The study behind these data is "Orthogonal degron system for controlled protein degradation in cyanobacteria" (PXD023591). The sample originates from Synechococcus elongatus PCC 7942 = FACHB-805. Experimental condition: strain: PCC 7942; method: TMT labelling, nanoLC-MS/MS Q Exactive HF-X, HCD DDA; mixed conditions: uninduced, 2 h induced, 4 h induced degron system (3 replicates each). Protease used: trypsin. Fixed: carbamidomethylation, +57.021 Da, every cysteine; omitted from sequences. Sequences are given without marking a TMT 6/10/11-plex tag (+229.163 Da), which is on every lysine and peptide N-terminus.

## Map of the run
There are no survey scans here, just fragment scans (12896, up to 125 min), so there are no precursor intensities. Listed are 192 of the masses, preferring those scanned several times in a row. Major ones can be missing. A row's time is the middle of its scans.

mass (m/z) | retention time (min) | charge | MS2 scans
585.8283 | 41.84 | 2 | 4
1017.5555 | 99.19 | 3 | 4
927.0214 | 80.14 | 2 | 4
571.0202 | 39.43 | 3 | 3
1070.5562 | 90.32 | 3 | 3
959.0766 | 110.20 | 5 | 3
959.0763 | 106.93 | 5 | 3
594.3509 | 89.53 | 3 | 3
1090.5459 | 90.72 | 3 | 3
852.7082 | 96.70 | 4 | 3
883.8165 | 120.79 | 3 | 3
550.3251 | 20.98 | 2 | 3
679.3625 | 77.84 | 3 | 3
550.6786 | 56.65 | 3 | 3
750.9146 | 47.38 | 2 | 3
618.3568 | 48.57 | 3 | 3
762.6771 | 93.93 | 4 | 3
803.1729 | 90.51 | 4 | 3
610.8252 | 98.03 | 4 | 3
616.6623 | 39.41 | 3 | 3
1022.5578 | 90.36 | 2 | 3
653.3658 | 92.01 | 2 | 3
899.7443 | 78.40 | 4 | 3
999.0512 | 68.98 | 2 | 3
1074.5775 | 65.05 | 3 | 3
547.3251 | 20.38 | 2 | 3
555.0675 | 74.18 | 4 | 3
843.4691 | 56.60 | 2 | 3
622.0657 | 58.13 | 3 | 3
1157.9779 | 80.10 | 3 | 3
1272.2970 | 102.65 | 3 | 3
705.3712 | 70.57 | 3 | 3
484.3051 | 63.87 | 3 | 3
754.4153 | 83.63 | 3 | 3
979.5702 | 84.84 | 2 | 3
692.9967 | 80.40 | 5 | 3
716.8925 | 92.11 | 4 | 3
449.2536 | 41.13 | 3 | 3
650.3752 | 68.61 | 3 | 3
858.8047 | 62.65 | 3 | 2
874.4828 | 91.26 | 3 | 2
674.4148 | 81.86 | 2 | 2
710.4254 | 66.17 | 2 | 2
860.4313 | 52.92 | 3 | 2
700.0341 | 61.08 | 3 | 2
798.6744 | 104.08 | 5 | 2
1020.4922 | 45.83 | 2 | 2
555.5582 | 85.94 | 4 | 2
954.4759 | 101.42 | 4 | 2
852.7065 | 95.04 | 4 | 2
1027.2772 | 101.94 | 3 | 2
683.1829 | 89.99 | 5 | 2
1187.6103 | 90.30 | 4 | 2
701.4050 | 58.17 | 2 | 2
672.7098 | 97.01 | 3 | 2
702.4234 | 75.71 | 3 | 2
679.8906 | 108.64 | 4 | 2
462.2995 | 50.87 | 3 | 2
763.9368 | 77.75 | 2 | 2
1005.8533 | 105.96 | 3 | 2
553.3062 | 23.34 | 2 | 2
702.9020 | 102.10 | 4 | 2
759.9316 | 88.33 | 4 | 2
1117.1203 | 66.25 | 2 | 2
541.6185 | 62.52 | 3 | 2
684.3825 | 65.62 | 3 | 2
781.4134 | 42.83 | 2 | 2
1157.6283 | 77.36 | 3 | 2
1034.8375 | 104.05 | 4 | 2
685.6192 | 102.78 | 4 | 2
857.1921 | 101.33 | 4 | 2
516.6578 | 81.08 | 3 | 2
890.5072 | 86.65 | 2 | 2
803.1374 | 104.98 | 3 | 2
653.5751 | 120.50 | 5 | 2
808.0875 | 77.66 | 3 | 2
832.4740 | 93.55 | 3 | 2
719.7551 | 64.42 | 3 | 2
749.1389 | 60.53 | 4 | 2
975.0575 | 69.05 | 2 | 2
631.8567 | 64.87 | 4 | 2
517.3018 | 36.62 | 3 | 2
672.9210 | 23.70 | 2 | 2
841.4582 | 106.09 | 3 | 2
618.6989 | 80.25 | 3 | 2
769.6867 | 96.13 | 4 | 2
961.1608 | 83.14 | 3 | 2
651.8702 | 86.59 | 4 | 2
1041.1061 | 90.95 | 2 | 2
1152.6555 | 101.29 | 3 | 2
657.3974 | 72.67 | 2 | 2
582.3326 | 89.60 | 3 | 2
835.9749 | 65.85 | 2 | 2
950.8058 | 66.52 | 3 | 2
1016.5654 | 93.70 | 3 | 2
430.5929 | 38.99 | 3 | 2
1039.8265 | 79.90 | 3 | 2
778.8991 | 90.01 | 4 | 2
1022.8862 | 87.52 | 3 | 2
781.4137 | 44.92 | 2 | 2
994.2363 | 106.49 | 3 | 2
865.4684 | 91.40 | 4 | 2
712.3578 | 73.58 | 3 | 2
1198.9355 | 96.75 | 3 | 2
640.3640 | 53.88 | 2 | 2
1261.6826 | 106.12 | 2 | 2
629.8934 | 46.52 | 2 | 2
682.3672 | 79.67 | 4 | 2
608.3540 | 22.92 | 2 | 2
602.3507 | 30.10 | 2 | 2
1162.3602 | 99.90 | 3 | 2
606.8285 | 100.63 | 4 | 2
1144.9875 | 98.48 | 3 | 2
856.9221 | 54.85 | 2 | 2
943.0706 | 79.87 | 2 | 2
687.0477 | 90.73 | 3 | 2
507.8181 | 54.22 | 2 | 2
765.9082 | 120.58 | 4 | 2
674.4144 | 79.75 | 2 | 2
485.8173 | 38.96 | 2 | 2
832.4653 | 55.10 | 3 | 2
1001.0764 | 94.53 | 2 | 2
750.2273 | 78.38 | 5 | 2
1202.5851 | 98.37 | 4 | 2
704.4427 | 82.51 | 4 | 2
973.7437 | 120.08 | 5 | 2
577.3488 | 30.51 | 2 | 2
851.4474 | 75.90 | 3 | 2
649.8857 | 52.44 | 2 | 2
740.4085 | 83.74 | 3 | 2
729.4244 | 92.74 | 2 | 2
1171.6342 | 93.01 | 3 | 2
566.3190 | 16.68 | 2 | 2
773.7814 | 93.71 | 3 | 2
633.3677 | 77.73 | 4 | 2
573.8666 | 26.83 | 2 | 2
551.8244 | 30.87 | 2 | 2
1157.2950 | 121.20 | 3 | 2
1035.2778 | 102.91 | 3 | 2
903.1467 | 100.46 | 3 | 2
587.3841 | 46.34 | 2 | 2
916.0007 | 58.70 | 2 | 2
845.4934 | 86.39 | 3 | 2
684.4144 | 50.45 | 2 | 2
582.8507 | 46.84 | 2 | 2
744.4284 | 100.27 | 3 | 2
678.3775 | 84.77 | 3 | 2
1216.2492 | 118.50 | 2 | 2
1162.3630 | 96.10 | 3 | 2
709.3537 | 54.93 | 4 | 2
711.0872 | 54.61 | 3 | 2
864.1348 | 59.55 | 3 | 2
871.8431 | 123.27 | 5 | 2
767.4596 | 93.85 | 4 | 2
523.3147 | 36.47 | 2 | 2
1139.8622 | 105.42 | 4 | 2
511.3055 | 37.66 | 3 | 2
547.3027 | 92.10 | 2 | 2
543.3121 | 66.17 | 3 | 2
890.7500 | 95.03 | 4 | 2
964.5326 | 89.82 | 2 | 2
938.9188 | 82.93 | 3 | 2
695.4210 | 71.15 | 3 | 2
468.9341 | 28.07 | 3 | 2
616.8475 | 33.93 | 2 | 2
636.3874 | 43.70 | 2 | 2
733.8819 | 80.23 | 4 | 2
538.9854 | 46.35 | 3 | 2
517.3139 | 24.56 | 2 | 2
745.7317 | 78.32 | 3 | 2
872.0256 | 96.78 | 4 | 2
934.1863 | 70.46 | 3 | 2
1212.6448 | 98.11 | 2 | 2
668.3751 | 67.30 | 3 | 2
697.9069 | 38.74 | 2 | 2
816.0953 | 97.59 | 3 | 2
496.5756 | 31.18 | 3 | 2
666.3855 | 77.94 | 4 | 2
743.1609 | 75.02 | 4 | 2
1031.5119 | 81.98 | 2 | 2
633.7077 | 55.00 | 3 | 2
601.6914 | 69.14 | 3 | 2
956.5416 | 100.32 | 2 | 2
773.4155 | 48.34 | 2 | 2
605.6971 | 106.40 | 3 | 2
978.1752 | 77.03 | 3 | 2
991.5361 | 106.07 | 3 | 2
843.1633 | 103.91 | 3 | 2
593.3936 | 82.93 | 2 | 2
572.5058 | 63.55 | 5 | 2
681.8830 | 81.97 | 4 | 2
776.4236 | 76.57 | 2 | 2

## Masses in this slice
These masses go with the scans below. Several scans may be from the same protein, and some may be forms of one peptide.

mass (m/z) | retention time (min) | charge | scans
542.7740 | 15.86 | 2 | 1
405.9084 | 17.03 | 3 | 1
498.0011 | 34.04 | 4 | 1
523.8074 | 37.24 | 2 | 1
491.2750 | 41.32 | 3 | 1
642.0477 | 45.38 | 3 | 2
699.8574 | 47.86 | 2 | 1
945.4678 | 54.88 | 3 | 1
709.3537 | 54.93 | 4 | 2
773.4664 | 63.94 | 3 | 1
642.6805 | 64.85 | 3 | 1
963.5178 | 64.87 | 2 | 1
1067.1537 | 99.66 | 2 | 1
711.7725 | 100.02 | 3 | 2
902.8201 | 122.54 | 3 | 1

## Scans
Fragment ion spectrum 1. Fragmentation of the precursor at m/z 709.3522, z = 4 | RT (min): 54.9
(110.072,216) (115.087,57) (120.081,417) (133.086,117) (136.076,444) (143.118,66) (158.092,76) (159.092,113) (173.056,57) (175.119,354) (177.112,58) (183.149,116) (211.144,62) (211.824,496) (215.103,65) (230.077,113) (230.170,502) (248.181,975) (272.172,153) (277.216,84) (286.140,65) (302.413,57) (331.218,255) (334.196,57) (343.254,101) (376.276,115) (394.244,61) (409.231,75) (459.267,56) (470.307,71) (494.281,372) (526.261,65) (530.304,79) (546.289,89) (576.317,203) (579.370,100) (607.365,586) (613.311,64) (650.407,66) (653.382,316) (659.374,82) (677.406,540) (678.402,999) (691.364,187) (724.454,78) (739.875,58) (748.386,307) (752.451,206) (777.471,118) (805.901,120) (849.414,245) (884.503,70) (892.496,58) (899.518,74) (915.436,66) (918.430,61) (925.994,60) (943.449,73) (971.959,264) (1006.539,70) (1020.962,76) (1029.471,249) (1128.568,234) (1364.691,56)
ID: TYLAVDGGMSDNPRPITYQSTYR 99%
From: Diaminopimelate decarboxylase (lysA, Q31RM5)
Marked peaks: Y immonium 136.08 | y(1)-NH3 158.09 | DG internal 173.06 | y(1) 175.12 | PI-CO internal 183.15 | PI internal 211.14 | VD internal 215.10 | DN internal 230.08 | tag ion 230.17 | AVD internal 286.14 | b(1) 331.22 | b(2) 494.28 | y(4) 526.26 | a(3) 579.37 | b(3) 607.37 | a(4) 650.41 | b(4) 678.40 | y(11)(2+) 691.36 | y(12)-NH3(2+) 739.88 | y(12)(2+) 748.39 | b(5) 777.47 | y(13)(2+) 805.90 | y(14)(2+) 849.41 | b(6) 892.50 | y(7) 918.43 | y(16)(2+) 943.45 | y(17)(2+) 971.96 | b(8) 1006.54 | y(18)-NH3(2+) 1020.96 | y(18)(2+) 1029.47 | y(9) 1128.57 | y(11)-NH3 1364.69

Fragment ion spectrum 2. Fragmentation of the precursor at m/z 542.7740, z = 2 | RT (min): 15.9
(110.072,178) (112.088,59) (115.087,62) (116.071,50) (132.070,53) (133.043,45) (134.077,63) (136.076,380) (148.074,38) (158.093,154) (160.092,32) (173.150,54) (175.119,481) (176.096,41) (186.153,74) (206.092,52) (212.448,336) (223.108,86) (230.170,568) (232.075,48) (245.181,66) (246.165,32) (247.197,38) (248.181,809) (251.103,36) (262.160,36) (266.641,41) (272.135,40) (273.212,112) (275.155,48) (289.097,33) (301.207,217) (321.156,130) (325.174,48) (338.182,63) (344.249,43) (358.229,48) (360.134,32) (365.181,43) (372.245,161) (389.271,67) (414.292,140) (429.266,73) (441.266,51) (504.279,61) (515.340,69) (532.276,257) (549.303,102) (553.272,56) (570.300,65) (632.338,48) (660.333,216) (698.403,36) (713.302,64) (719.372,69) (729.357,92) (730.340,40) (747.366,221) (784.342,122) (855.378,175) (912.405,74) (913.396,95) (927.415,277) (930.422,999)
ID: AACQSYR 99%
From: Diaminopimelate decarboxylase (lysA, Q31RM5)
Marked peaks: R-NH3 immonium 112.09 | C(cam) immonium 133.04 | Y immonium 136.08 | y(1)-NH3 158.09 | y(1) 175.12 | tag ion 230.17 | a(1) 273.21 | b(1) 301.21 | y(2)-NH3 321.16 | y(2) 338.18 | a(2) 344.25 | ACQ internal 360.13 | b(2) 372.25 | a(3) 504.28 | b(3) 532.28 | y(4) 553.27 | a(4) 632.34 | b(4) 660.33 | y(5) 713.30 | a(5) 719.37 | b(5)-H2O 729.36 | b(5)-NH3 730.34 | b(5) 747.37 | y(6) 784.34

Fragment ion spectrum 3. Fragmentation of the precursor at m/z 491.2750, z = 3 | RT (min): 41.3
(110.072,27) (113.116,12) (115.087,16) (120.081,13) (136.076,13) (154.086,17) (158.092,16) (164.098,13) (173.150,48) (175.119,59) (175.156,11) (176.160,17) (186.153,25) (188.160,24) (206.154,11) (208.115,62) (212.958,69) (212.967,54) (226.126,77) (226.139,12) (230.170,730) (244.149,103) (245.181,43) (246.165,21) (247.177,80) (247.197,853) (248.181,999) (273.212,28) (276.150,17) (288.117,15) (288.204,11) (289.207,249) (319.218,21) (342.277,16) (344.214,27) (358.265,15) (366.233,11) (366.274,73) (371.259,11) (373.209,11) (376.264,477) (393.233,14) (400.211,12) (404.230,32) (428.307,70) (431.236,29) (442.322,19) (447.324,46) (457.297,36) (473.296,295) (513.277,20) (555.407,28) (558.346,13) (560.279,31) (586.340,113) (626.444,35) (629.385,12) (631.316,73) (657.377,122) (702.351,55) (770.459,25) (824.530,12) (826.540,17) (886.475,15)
ID: NLEAIAAEQQR 90%
From: Diaminopimelate decarboxylase (lysA, Q31RM5)
Marked peaks: y(1)-NH3 158.09 | y(1) 175.12 | tag ion 230.17 | b(1) 344.21 | y(3) 431.24 | b(2) 457.30 | a(3) 558.35 | y(4) 560.28 | b(3) 586.34 | a(4) 629.39 | y(5) 631.32 | b(4) 657.38 | y(6) 702.35 | b(5) 770.46 | y(8) 886.48

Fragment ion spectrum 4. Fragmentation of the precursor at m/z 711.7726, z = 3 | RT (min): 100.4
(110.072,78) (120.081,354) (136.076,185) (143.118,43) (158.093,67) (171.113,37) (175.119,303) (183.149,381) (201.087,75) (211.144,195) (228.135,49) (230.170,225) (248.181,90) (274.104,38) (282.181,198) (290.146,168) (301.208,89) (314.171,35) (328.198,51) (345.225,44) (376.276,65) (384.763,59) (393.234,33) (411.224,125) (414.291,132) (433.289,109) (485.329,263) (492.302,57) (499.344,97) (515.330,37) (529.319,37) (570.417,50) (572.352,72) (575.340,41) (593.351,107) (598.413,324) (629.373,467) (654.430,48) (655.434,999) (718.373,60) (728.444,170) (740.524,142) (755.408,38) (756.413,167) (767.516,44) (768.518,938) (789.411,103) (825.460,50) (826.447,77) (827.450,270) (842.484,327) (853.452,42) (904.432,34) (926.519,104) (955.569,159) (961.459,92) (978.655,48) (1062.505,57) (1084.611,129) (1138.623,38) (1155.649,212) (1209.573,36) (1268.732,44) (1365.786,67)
ID: ALALGLPIAELNVGGGLGIR 99%
From: Diaminopimelate decarboxylase (lysA, Q31RM5)
Marked peaks: LG-CO internal 143.12 | y(1)-NH3 158.09 | LG internal 171.11 | y(1) 175.12 | LP-CO internal 183.15 | AE internal 201.09 | LP internal 211.14 | LN internal 228.14 | tag ion 230.17 | PIA internal 282.18 | b(1) 301.21 | IAE internal 314.17 | y(3)-NH3 328.20 | y(3) 345.23 | PIAE internal 411.22 | b(2) 414.29 | b(3) 485.33 | y(5) 515.33 | a(4) 570.42 | y(6) 572.35 | b(4) 598.41 | y(7) 629.37 | b(5) 655.43 | y(8) 728.44 | a(6) 740.52 | b(6) 768.52 | y(9)-NH3 825.46 | y(9) 842.48 | y(10) 955.57 | b(8) 978.66 | y(11) 1084.61 | y(12)-NH3 1138.62 | y(12) 1155.65 | y(13) 1268.73 | y(14) 1365.79
Probably co-isolated: YVTYAVFTGDASILDDR (3+), giving y(2) 290.15 | b(2) 492.30 | b(3) 593.35 | y(6) 718.37 | b(4) 756.41 | y(7) 789.41 | b(5) 827.45 | y(8) 904.43 | b(6) 926.52 | y(9) 961.46 | y(10) 1062.51 | y(11) 1209.57

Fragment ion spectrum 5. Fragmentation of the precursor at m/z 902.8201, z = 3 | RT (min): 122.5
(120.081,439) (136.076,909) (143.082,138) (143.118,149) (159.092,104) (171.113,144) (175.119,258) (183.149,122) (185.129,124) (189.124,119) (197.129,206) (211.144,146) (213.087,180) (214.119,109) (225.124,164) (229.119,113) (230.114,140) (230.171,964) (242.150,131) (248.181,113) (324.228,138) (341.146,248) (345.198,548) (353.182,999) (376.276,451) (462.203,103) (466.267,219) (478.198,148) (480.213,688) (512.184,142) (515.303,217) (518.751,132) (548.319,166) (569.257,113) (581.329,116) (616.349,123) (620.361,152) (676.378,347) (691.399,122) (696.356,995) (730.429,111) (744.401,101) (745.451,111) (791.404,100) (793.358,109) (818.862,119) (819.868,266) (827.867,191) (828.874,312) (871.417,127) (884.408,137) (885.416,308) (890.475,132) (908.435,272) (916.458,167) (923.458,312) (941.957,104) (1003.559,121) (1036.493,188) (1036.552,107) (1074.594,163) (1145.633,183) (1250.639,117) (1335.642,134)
ID: FGFDPDQLDALLAALVDQPYLR 99%
From: Diaminopimelate decarboxylase (lysA, Q31RM5)
Marked peaks: F immonium 120.08 | Y immonium 136.08 | y(1) 175.12 | tag ion 230.17 | PDQ internal 341.15 | y(4) 548.32 | PDQLD internal 569.26 | b(3) 581.33 | y(5) 676.38 | b(4) 696.36 | y(6) 791.40 | y(7) 890.48 | b(6) 908.44 | y(8) 1003.56 | b(7) 1036.49 | y(9) 1074.59 | y(10) 1145.63 | b(10) 1335.64

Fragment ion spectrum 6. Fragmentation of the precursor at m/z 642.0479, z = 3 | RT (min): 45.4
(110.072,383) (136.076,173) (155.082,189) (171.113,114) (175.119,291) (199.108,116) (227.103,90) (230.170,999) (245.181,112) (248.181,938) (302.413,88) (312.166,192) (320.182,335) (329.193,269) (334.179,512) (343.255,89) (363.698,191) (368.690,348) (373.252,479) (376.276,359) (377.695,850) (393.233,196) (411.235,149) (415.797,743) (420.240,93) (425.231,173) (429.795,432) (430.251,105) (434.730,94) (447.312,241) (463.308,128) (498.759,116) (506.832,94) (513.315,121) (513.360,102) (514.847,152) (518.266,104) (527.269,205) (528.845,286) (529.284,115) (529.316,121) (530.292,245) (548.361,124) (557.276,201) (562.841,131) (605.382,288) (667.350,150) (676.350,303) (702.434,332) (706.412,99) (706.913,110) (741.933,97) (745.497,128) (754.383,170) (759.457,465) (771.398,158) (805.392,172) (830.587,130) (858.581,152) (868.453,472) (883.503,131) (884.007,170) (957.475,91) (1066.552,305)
ID: KTGLPTPEEALPGR 99%
From: Peptide methionine sulfoxide reductase MsrA (msrA, Q31LV2)
Marked peaks: y(1) 175.12 | tag ion 230.17 | y(3)-NH3 312.17 | y(3) 329.19 | b(3)(2+) 373.25 | b(4)(2+) 429.80 | y(8)(2+) 434.73 | y(5) 513.32 | b(6)(2+) 528.85 | b(9)(2+) 706.41 | b(9)(2+) isotope 706.91 | b(10)(2+) 741.93 | b(3) 745.50 | y(7) 771.40 | a(4) 830.59 | b(4) 858.58 | y(8) 868.45 | y(10) 1066.55

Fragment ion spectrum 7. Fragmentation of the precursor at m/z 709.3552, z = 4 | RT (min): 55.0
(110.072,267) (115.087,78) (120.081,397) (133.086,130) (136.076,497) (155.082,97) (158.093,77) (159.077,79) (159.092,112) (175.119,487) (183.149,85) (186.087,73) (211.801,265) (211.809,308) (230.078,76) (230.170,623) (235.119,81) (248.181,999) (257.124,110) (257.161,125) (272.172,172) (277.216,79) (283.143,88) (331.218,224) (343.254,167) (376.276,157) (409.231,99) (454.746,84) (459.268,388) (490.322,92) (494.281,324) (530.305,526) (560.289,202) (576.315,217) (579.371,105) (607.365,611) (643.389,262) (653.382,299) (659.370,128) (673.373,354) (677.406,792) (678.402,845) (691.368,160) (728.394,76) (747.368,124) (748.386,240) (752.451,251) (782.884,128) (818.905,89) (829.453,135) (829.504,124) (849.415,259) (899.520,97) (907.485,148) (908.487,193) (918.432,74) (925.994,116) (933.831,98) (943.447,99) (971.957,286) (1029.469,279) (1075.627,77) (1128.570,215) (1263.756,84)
The same precursor as scan 1 and at about the same time. Shared peaks include that scan's y(7), y(9), y(11)(2+), y(12)(2+), y(14)(2+), y(16)(2+), y(17)(2+) and y(18)(2+).
ID: TYLAVDGGMSDNPRPITYQSTYR 99%
From: Diaminopimelate decarboxylase (lysA, Q31RM5)
Marked peaks: Y immonium 136.08 | y(1)-NH3 158.09 | y(1) 175.12 | DGG internal 230.08 | tag ion 230.17 | b(1) 331.22 | b(2) 494.28 | a(3) 579.37 | b(3) 607.37 | b(4) 678.40 | y(11)(2+) 691.37 | y(12)(2+) 748.39 | y(14)(2+) 849.42 | y(7) 918.43 | y(16)(2+) 943.45 | y(17)(2+) 971.96 | y(18)(2+) 1029.47 | y(9) 1128.57
Probably co-isolated: DQSIPHPSTGEGGAAQVLIRPAAPGTGVIAGGAVR (5+), giving y(5) 459.27 | y(6) 530.31 | b(3) 560.29 | y(7) 643.39 | b(4) 673.37 | b(6) 907.49

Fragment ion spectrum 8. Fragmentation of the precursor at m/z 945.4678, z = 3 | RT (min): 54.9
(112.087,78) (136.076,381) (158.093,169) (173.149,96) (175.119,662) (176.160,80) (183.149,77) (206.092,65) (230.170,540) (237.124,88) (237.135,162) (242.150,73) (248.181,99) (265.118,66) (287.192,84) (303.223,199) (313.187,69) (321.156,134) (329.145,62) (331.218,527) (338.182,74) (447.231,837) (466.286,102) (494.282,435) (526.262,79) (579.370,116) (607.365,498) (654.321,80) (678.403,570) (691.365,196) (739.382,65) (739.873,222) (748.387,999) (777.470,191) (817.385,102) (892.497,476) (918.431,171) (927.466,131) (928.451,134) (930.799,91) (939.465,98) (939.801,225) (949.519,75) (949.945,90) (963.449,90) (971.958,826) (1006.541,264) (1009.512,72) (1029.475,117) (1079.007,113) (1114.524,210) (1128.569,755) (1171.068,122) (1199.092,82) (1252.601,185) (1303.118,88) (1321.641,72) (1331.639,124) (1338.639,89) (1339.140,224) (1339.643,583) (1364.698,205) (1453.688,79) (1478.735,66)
Same neutral mass as scan 1, in a different charge state and at about the same time. Shared peaks include scan 1's y(1), y(4), y(7), y(9), y(11)(2+), y(12)(2+), y(17)(2+) and y(18)(2+).
ID: TYLAVDGGMSDNPRPITYQSTYR 99%
From: Diaminopimelate decarboxylase (lysA, Q31RM5)
Marked peaks: R-NH3 immonium 112.09 | Y immonium 136.08 | y(1)-NH3 158.09 | y(1) 175.12 | tag ion 230.17 | TY-CO internal 237.12 | TY internal 265.12 | a(1) 303.22 | y(2)-NH3 321.16 | VDGG internal 329.15 | b(1) 331.22 | y(2) 338.18 | a(2) 466.29 | b(2) 494.28 | y(4) 526.26 | a(3) 579.37 | b(3) 607.37 | y(5) 654.32 | b(4) 678.40 | y(11)(2+) 691.37 | y(12)-H2O(2+) 739.38 | y(12)-NH3(2+) 739.87 | y(12)(2+) 748.39 | b(5) 777.47 | y(6) 817.39 | b(6) 892.50 | y(7) 918.43 | precursor-H2O(3+) 939.47 | precursor-NH3(3+) 939.80 | b(7) 949.52 | y(17)-NH3(2+) 963.45 | y(17)(2+) 971.96 | b(8) 1006.54 | b(17)(2+) 1009.51 | y(18)(2+) 1029.48 | y(19)(2+) 1079.01 | y(20)(2+) 1114.52 | y(9) 1128.57 | y(21)(2+) 1171.07 | y(22)(2+) 1252.60 | b(11)-H2O 1321.64 | b(11) 1339.64 | y(11)-NH3 1364.70 | b(12) 1453.69 | y(12)-NH3 1478.74

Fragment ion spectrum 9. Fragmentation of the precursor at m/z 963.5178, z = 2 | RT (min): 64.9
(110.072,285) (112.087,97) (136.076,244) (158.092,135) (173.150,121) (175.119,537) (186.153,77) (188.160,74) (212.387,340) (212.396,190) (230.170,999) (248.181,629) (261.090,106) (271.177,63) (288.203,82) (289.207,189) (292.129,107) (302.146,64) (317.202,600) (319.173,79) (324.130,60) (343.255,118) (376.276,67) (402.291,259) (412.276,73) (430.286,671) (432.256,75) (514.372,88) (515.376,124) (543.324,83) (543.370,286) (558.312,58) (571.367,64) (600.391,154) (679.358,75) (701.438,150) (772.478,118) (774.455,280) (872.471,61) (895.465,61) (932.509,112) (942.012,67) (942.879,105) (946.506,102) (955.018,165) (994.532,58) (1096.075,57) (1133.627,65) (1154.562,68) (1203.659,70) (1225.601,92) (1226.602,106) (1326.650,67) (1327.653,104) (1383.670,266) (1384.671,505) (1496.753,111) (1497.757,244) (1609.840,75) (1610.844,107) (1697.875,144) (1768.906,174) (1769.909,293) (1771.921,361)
ID: SLIGTACVTAYQIGSR 99%
From: Diaminopimelate decarboxylase (lysA, Q31RM5)
Marked peaks: R-NH3 immonium 112.09 | Y immonium 136.08 | y(1)-NH3 158.09 | y(1) 175.12 | tag ion 230.17 | a(1) 289.21 | YQ internal 292.13 | y(3)-NH3 302.15 | b(1) 317.20 | y(3) 319.17 | a(2) 402.29 | b(2)-H2O 412.28 | b(2) 430.29 | y(4) 432.26 | a(3) 515.38 | b(3) 543.37 | b(4) 600.39 | b(5) 701.44 | b(6) 772.48 | y(8) 895.47 | b(7) 932.51 | y(9) 994.53 | y(10) 1154.56 | b(10) 1203.66 | y(11) 1225.60 | y(11) isotope 1226.60 | y(12) 1326.65 | y(12) isotope 1327.65 | y(13) 1383.67 | y(14) 1496.75 | y(15) 1609.84 | y(15) isotope 1610.84

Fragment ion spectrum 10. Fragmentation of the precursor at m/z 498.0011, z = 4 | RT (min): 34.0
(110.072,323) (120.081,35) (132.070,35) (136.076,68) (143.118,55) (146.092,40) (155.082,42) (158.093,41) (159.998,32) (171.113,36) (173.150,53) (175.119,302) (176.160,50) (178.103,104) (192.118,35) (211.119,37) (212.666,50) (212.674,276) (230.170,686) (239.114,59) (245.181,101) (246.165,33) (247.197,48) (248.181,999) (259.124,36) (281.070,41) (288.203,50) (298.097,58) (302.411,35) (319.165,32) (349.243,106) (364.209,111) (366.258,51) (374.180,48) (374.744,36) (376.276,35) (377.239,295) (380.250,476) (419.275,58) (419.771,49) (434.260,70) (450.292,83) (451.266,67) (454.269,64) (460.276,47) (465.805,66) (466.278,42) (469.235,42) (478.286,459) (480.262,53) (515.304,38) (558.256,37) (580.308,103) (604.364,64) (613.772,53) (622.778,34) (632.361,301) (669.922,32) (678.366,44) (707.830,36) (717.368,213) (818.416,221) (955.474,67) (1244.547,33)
ID: FTPGIECHTHEYIR 99%
From: Diaminopimelate decarboxylase (lysA, Q31RM5)
Marked peaks: H immonium 110.07 | F immonium 120.08 | Y immonium 136.08 | GI-CO internal 143.12 | PG internal 155.08 | y(1)-NH3 158.09 | GI internal 171.11 | y(1) 175.12 | HT-CO internal 211.12 | tag ion 230.17 | HT internal 239.11 | y(2) 288.20 | CH internal 298.10 | y(7)(3+) 319.17 | a(1) 349.24 | b(1) 377.24 | a(2) 450.29 | y(3) 451.27 | b(2)-H2O 460.28 | y(7)-H2O(2+) 469.24 | b(2) 478.29 | y(8)(2+) 558.26 | y(4) 580.31 | a(4) 604.36 | y(9)-H2O(2+) 613.77 | y(9)(2+) 622.78 | b(4) 632.36 | y(11)(2+) 707.83 | y(5) 717.37 | y(6) 818.42 | y(7) 955.47 | y(9) 1244.55

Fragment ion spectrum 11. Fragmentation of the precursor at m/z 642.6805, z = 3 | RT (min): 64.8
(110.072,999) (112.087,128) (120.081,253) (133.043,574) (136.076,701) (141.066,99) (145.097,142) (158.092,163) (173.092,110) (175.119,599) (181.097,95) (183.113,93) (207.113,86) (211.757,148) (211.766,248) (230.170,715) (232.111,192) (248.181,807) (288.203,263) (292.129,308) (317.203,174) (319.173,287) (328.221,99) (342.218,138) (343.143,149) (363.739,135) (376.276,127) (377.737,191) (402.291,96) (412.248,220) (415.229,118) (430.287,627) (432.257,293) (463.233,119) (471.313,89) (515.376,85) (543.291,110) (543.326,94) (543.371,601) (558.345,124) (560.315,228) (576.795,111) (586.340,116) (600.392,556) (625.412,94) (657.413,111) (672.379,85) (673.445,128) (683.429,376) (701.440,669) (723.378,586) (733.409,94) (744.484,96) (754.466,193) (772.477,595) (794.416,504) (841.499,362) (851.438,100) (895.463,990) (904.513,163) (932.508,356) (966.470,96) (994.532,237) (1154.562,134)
Same neutral mass as scan 9, in a different charge state and at about the same time. Shared peaks include scan 9's b(6), b(7), y(1), y(3), y(4), y(8), y(9) and y(10).
ID: SLIGTACVTAYQIGSR 99%
From: Diaminopimelate decarboxylase (lysA, Q31RM5)
Marked peaks: R-NH3 immonium 112.09 | C(cam) immonium 133.04 | Y immonium 136.08 | TA-CO internal 145.10 | y(1)-NH3 158.09 | TA internal 173.09 | y(1) 175.12 | tag ion 230.17 | YQ internal 292.13 | b(1) 317.20 | y(3) 319.17 | a(2) 402.29 | y(4)-NH3 415.23 | b(2) 430.29 | y(4) 432.26 | a(3) 515.38 | y(5)-NH3 543.29 | b(3) 543.37 | y(5) 560.32 | b(4) 600.39 | a(5) 673.45 | b(5)-H2O 683.43 | b(5) 701.44 | y(6) 723.38 | a(6) 744.48 | b(6)-H2O 754.47 | b(6) 772.48 | y(7) 794.42 | y(8) 895.46 | a(7) 904.51 | b(7) 932.51 | y(9) 994.53 | y(10) 1154.56

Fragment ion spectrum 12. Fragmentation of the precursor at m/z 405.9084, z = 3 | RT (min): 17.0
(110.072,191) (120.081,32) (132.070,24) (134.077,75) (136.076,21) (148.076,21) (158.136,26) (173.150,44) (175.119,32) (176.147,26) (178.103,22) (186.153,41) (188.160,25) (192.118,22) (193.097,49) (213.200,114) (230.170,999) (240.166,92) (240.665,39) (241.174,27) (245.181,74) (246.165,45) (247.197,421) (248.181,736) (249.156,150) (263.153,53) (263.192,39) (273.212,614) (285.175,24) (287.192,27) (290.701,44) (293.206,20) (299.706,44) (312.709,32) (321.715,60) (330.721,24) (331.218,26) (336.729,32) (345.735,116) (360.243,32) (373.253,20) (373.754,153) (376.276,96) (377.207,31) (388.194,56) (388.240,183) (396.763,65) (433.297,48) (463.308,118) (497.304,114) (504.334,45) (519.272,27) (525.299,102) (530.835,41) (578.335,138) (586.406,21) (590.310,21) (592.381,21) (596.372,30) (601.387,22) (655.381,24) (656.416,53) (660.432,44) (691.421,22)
ID: TGHLDSK 99%
From: Diaminopimelate decarboxylase (lysA, Q31RM5)
Marked peaks: H immonium 110.07 | tag ion 230.17 | b(3)(2+) 263.15 | b(1) 331.22 | a(2) 360.24 | y(1) 376.28 | b(5)(2+) 377.21 | b(2) 388.24 | y(2) 463.31 | a(3) 497.30 | b(3) 525.30 | y(3) 578.34 | y(4) 691.42

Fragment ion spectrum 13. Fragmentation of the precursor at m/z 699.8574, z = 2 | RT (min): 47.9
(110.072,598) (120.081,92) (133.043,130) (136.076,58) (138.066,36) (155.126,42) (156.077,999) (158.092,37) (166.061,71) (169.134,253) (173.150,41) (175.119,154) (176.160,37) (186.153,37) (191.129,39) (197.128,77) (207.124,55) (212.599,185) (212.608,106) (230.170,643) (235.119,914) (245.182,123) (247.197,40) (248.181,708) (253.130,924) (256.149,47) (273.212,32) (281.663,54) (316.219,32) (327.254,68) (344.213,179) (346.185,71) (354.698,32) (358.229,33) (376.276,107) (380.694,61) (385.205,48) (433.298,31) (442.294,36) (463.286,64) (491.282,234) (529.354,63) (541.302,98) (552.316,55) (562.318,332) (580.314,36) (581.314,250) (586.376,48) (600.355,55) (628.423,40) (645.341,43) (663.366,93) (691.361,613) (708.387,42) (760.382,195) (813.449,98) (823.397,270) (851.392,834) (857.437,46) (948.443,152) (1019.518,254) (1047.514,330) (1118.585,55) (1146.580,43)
ID: NFAECPVVPH 99%
From: Peptide methionine sulfoxide reductase MsrA (msrA, Q31LV2)
Marked peaks: H immonium 110.07 | F immonium 120.08 | C(cam) immonium 133.04 | y(1)-H2O 138.07 | y(1) 156.08 | PV-CO internal 169.13 | PV internal 197.13 | tag ion 230.17 | y(2)-H2O 235.12 | y(2) 253.13 | a(1) 316.22 | b(1) 344.21 | a(2) 463.29 | b(2) 491.28 | b(3) 562.32 | a(4) 663.37 | b(4) 691.36 | a(5) 823.40 | b(5) 851.39 | b(6) 948.44 | a(7) 1019.52 | b(7) 1047.51 | a(8) 1118.59 | b(8) 1146.58

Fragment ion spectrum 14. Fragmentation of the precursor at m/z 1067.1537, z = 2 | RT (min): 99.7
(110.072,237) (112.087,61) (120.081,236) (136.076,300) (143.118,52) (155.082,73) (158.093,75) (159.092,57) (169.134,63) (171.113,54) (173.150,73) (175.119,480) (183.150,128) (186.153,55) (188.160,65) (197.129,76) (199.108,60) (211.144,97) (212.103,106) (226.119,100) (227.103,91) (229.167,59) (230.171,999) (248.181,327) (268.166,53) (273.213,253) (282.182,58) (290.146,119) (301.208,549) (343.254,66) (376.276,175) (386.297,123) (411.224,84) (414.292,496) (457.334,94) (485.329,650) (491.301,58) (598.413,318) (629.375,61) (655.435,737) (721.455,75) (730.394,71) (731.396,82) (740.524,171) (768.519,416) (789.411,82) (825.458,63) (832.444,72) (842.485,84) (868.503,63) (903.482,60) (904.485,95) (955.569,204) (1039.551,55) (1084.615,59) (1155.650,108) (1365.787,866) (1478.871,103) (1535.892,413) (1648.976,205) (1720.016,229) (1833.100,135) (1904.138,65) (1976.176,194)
Same neutral mass as scan 4, at another charge. The peaks in common include that scan's b(6), y(1), y(7), y(9), y(10), y(11), y(12) and y(14).
ID: ALALGLPIAELNVGGGLGIR 99%
From: Diaminopimelate decarboxylase (lysA, Q31RM5)
Marked peaks: R-NH3 immonium 112.09 | LG-CO internal 143.12 | y(1)-NH3 158.09 | LG internal 171.11 | y(1) 175.12 | LP-CO internal 183.15 | LP internal 211.14 | tag ion 230.17 | GLP internal 268.17 | a(1) 273.21 | PIA internal 282.18 | b(1) 301.21 | a(2) 386.30 | PIAE internal 411.22 | b(2) 414.29 | a(3) 457.33 | b(3) 485.33 | b(4) 598.41 | y(7) 629.38 | b(5) 655.44 | a(6) 740.52 | b(6) 768.52 | y(9)-NH3 825.46 | y(9) 842.49 | y(10) 955.57 | y(11) 1084.62 | y(12) 1155.65 | y(14) 1365.79 | y(15) 1478.87 | y(16) 1535.89 | y(17) 1648.98 | y(18) 1720.02 | y(19) 1833.10

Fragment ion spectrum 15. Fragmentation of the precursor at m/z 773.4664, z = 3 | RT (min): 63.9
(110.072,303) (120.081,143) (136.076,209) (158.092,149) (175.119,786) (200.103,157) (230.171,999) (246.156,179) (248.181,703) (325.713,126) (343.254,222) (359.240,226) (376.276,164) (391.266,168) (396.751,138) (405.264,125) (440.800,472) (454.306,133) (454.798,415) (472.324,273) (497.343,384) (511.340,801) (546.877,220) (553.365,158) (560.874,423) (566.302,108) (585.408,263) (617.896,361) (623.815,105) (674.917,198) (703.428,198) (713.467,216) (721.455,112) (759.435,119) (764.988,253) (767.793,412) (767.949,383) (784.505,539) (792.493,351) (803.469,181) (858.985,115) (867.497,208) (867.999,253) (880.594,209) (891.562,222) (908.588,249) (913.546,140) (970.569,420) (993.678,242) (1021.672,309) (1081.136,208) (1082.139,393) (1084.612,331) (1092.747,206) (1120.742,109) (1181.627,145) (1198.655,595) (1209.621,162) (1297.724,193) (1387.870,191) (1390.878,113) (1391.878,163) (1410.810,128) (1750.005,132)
ID: IARPAAVLVNNGEAQIILAR 99%
From: Diaminopimelate decarboxylase (lysA, Q31RM5)
Marked peaks: y(1)-NH3 158.09 | y(1) 175.12 | AQ internal 200.10 | tag ion 230.17 | y(2) 246.16 | b(4)-NH3(2+) 325.71 | b(1) 343.25 | y(3) 359.24 | b(6)-NH3(2+) 396.75 | b(6)(2+) 405.26 | b(7)(2+) 454.80 | y(4) 472.32 | b(8)(2+) 511.34 | b(3)-NH3 553.37 | b(9)(2+) 560.87 | y(5) 585.41 | b(10)(2+) 617.90 | b(11)(2+) 674.92 | b(12)(2+) 703.43 | y(6) 713.47 | b(5)-NH3 721.46 | b(13)-NH3(2+) 759.44 | precursor-NH3(3+) 767.79 | b(13)(2+) 767.95 | y(7) 784.51 | b(6)-NH3 792.49 | b(14)(2+) 803.47 | b(15)-NH3(2+) 858.99 | b(15)(2+) 867.50 | b(15)(2+) isotope 868.00 | a(7) 880.59 | b(7)-NH3 891.56 | b(7) 908.59 | y(8) 913.55 | y(9) 970.57 | a(8) 993.68 | b(8) 1021.67 | y(10) 1084.61 | a(9) 1092.75 | b(9) 1120.74 | y(11)-NH3 1181.63 | y(11) 1198.66 | y(12) 1297.72 | y(13) 1410.81

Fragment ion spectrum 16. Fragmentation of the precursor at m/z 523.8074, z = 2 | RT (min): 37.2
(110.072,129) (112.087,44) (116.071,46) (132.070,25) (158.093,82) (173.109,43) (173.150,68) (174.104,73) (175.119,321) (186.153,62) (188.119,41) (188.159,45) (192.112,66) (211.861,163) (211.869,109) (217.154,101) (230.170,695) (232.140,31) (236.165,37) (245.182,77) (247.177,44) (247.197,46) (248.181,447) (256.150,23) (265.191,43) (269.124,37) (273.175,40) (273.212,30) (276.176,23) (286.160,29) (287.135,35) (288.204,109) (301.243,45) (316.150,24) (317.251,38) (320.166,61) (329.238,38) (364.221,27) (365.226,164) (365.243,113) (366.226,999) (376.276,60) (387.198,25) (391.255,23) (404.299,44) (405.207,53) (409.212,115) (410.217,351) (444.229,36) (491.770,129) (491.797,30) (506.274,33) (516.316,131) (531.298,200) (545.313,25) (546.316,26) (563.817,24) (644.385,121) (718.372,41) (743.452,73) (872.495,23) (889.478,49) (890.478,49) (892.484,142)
ID: VSDLVER 99%
From: Diaminopimelate decarboxylase (lysA, Q31RM5)
Marked peaks: R-NH3 immonium 112.09 | y(1)-NH3 158.09 | y(1) 175.12 | tag ion 230.17 | y(2)-NH3 287.14 | a(1) 301.24 | b(1) 329.24 | y(4) 516.32 | b(3) 531.30 | b(4) 644.39 | y(6) 718.37 | b(5) 743.45 | b(6) 872.50

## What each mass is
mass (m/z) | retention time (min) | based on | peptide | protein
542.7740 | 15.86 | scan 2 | AACQSYR | lysA
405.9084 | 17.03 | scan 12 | TGHLDSK | lysA
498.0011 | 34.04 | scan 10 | FTPGIECHTHEYIR | lysA
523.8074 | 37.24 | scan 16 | VSDLVER | lysA
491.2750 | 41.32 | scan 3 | NLEAIAAEQQR | lysA
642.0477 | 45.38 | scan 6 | KTGLPTPEEALPGR | msrA
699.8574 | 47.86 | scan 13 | NFAECPVVPH | msrA
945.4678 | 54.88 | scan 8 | TYLAVDGGMSDNPRPITYQSTYR | lysA
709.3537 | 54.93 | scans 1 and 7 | TYLAVDGGMSDNPRPITYQSTYR | lysA
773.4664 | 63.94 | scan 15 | IARPAAVLVNNGEAQIILAR | lysA
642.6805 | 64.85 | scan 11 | SLIGTACVTAYQIGSR | lysA
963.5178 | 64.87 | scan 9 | SLIGTACVTAYQIGSR | lysA
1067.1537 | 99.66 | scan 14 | ALALGLPIAELNVGGGLGIR | lysA
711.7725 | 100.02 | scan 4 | ALALGLPIAELNVGGGLGIR | lysA
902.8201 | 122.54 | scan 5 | FGFDPDQLDALLAALVDQPYLR | lysA

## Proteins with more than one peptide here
- Scans 1, 2, 3, 4, 5, 7, 8, 9, 10, 11, 12, 14, 15 and 16: 10 peptides of Diaminopimelate decarboxylase (lysA, Q31RM5). These scans cover residues 51-57, 72-78, 167-177, 185-227, 259-278, 320-335, 343-365 and 427-446 of its 464 residues.
- Scans 6 and 13: 2 peptides of Peptide methionine sulfoxide reductase MsrA (msrA, Q31LV2). These scans cover residues 8-21 and 237-246 of its 246 residues.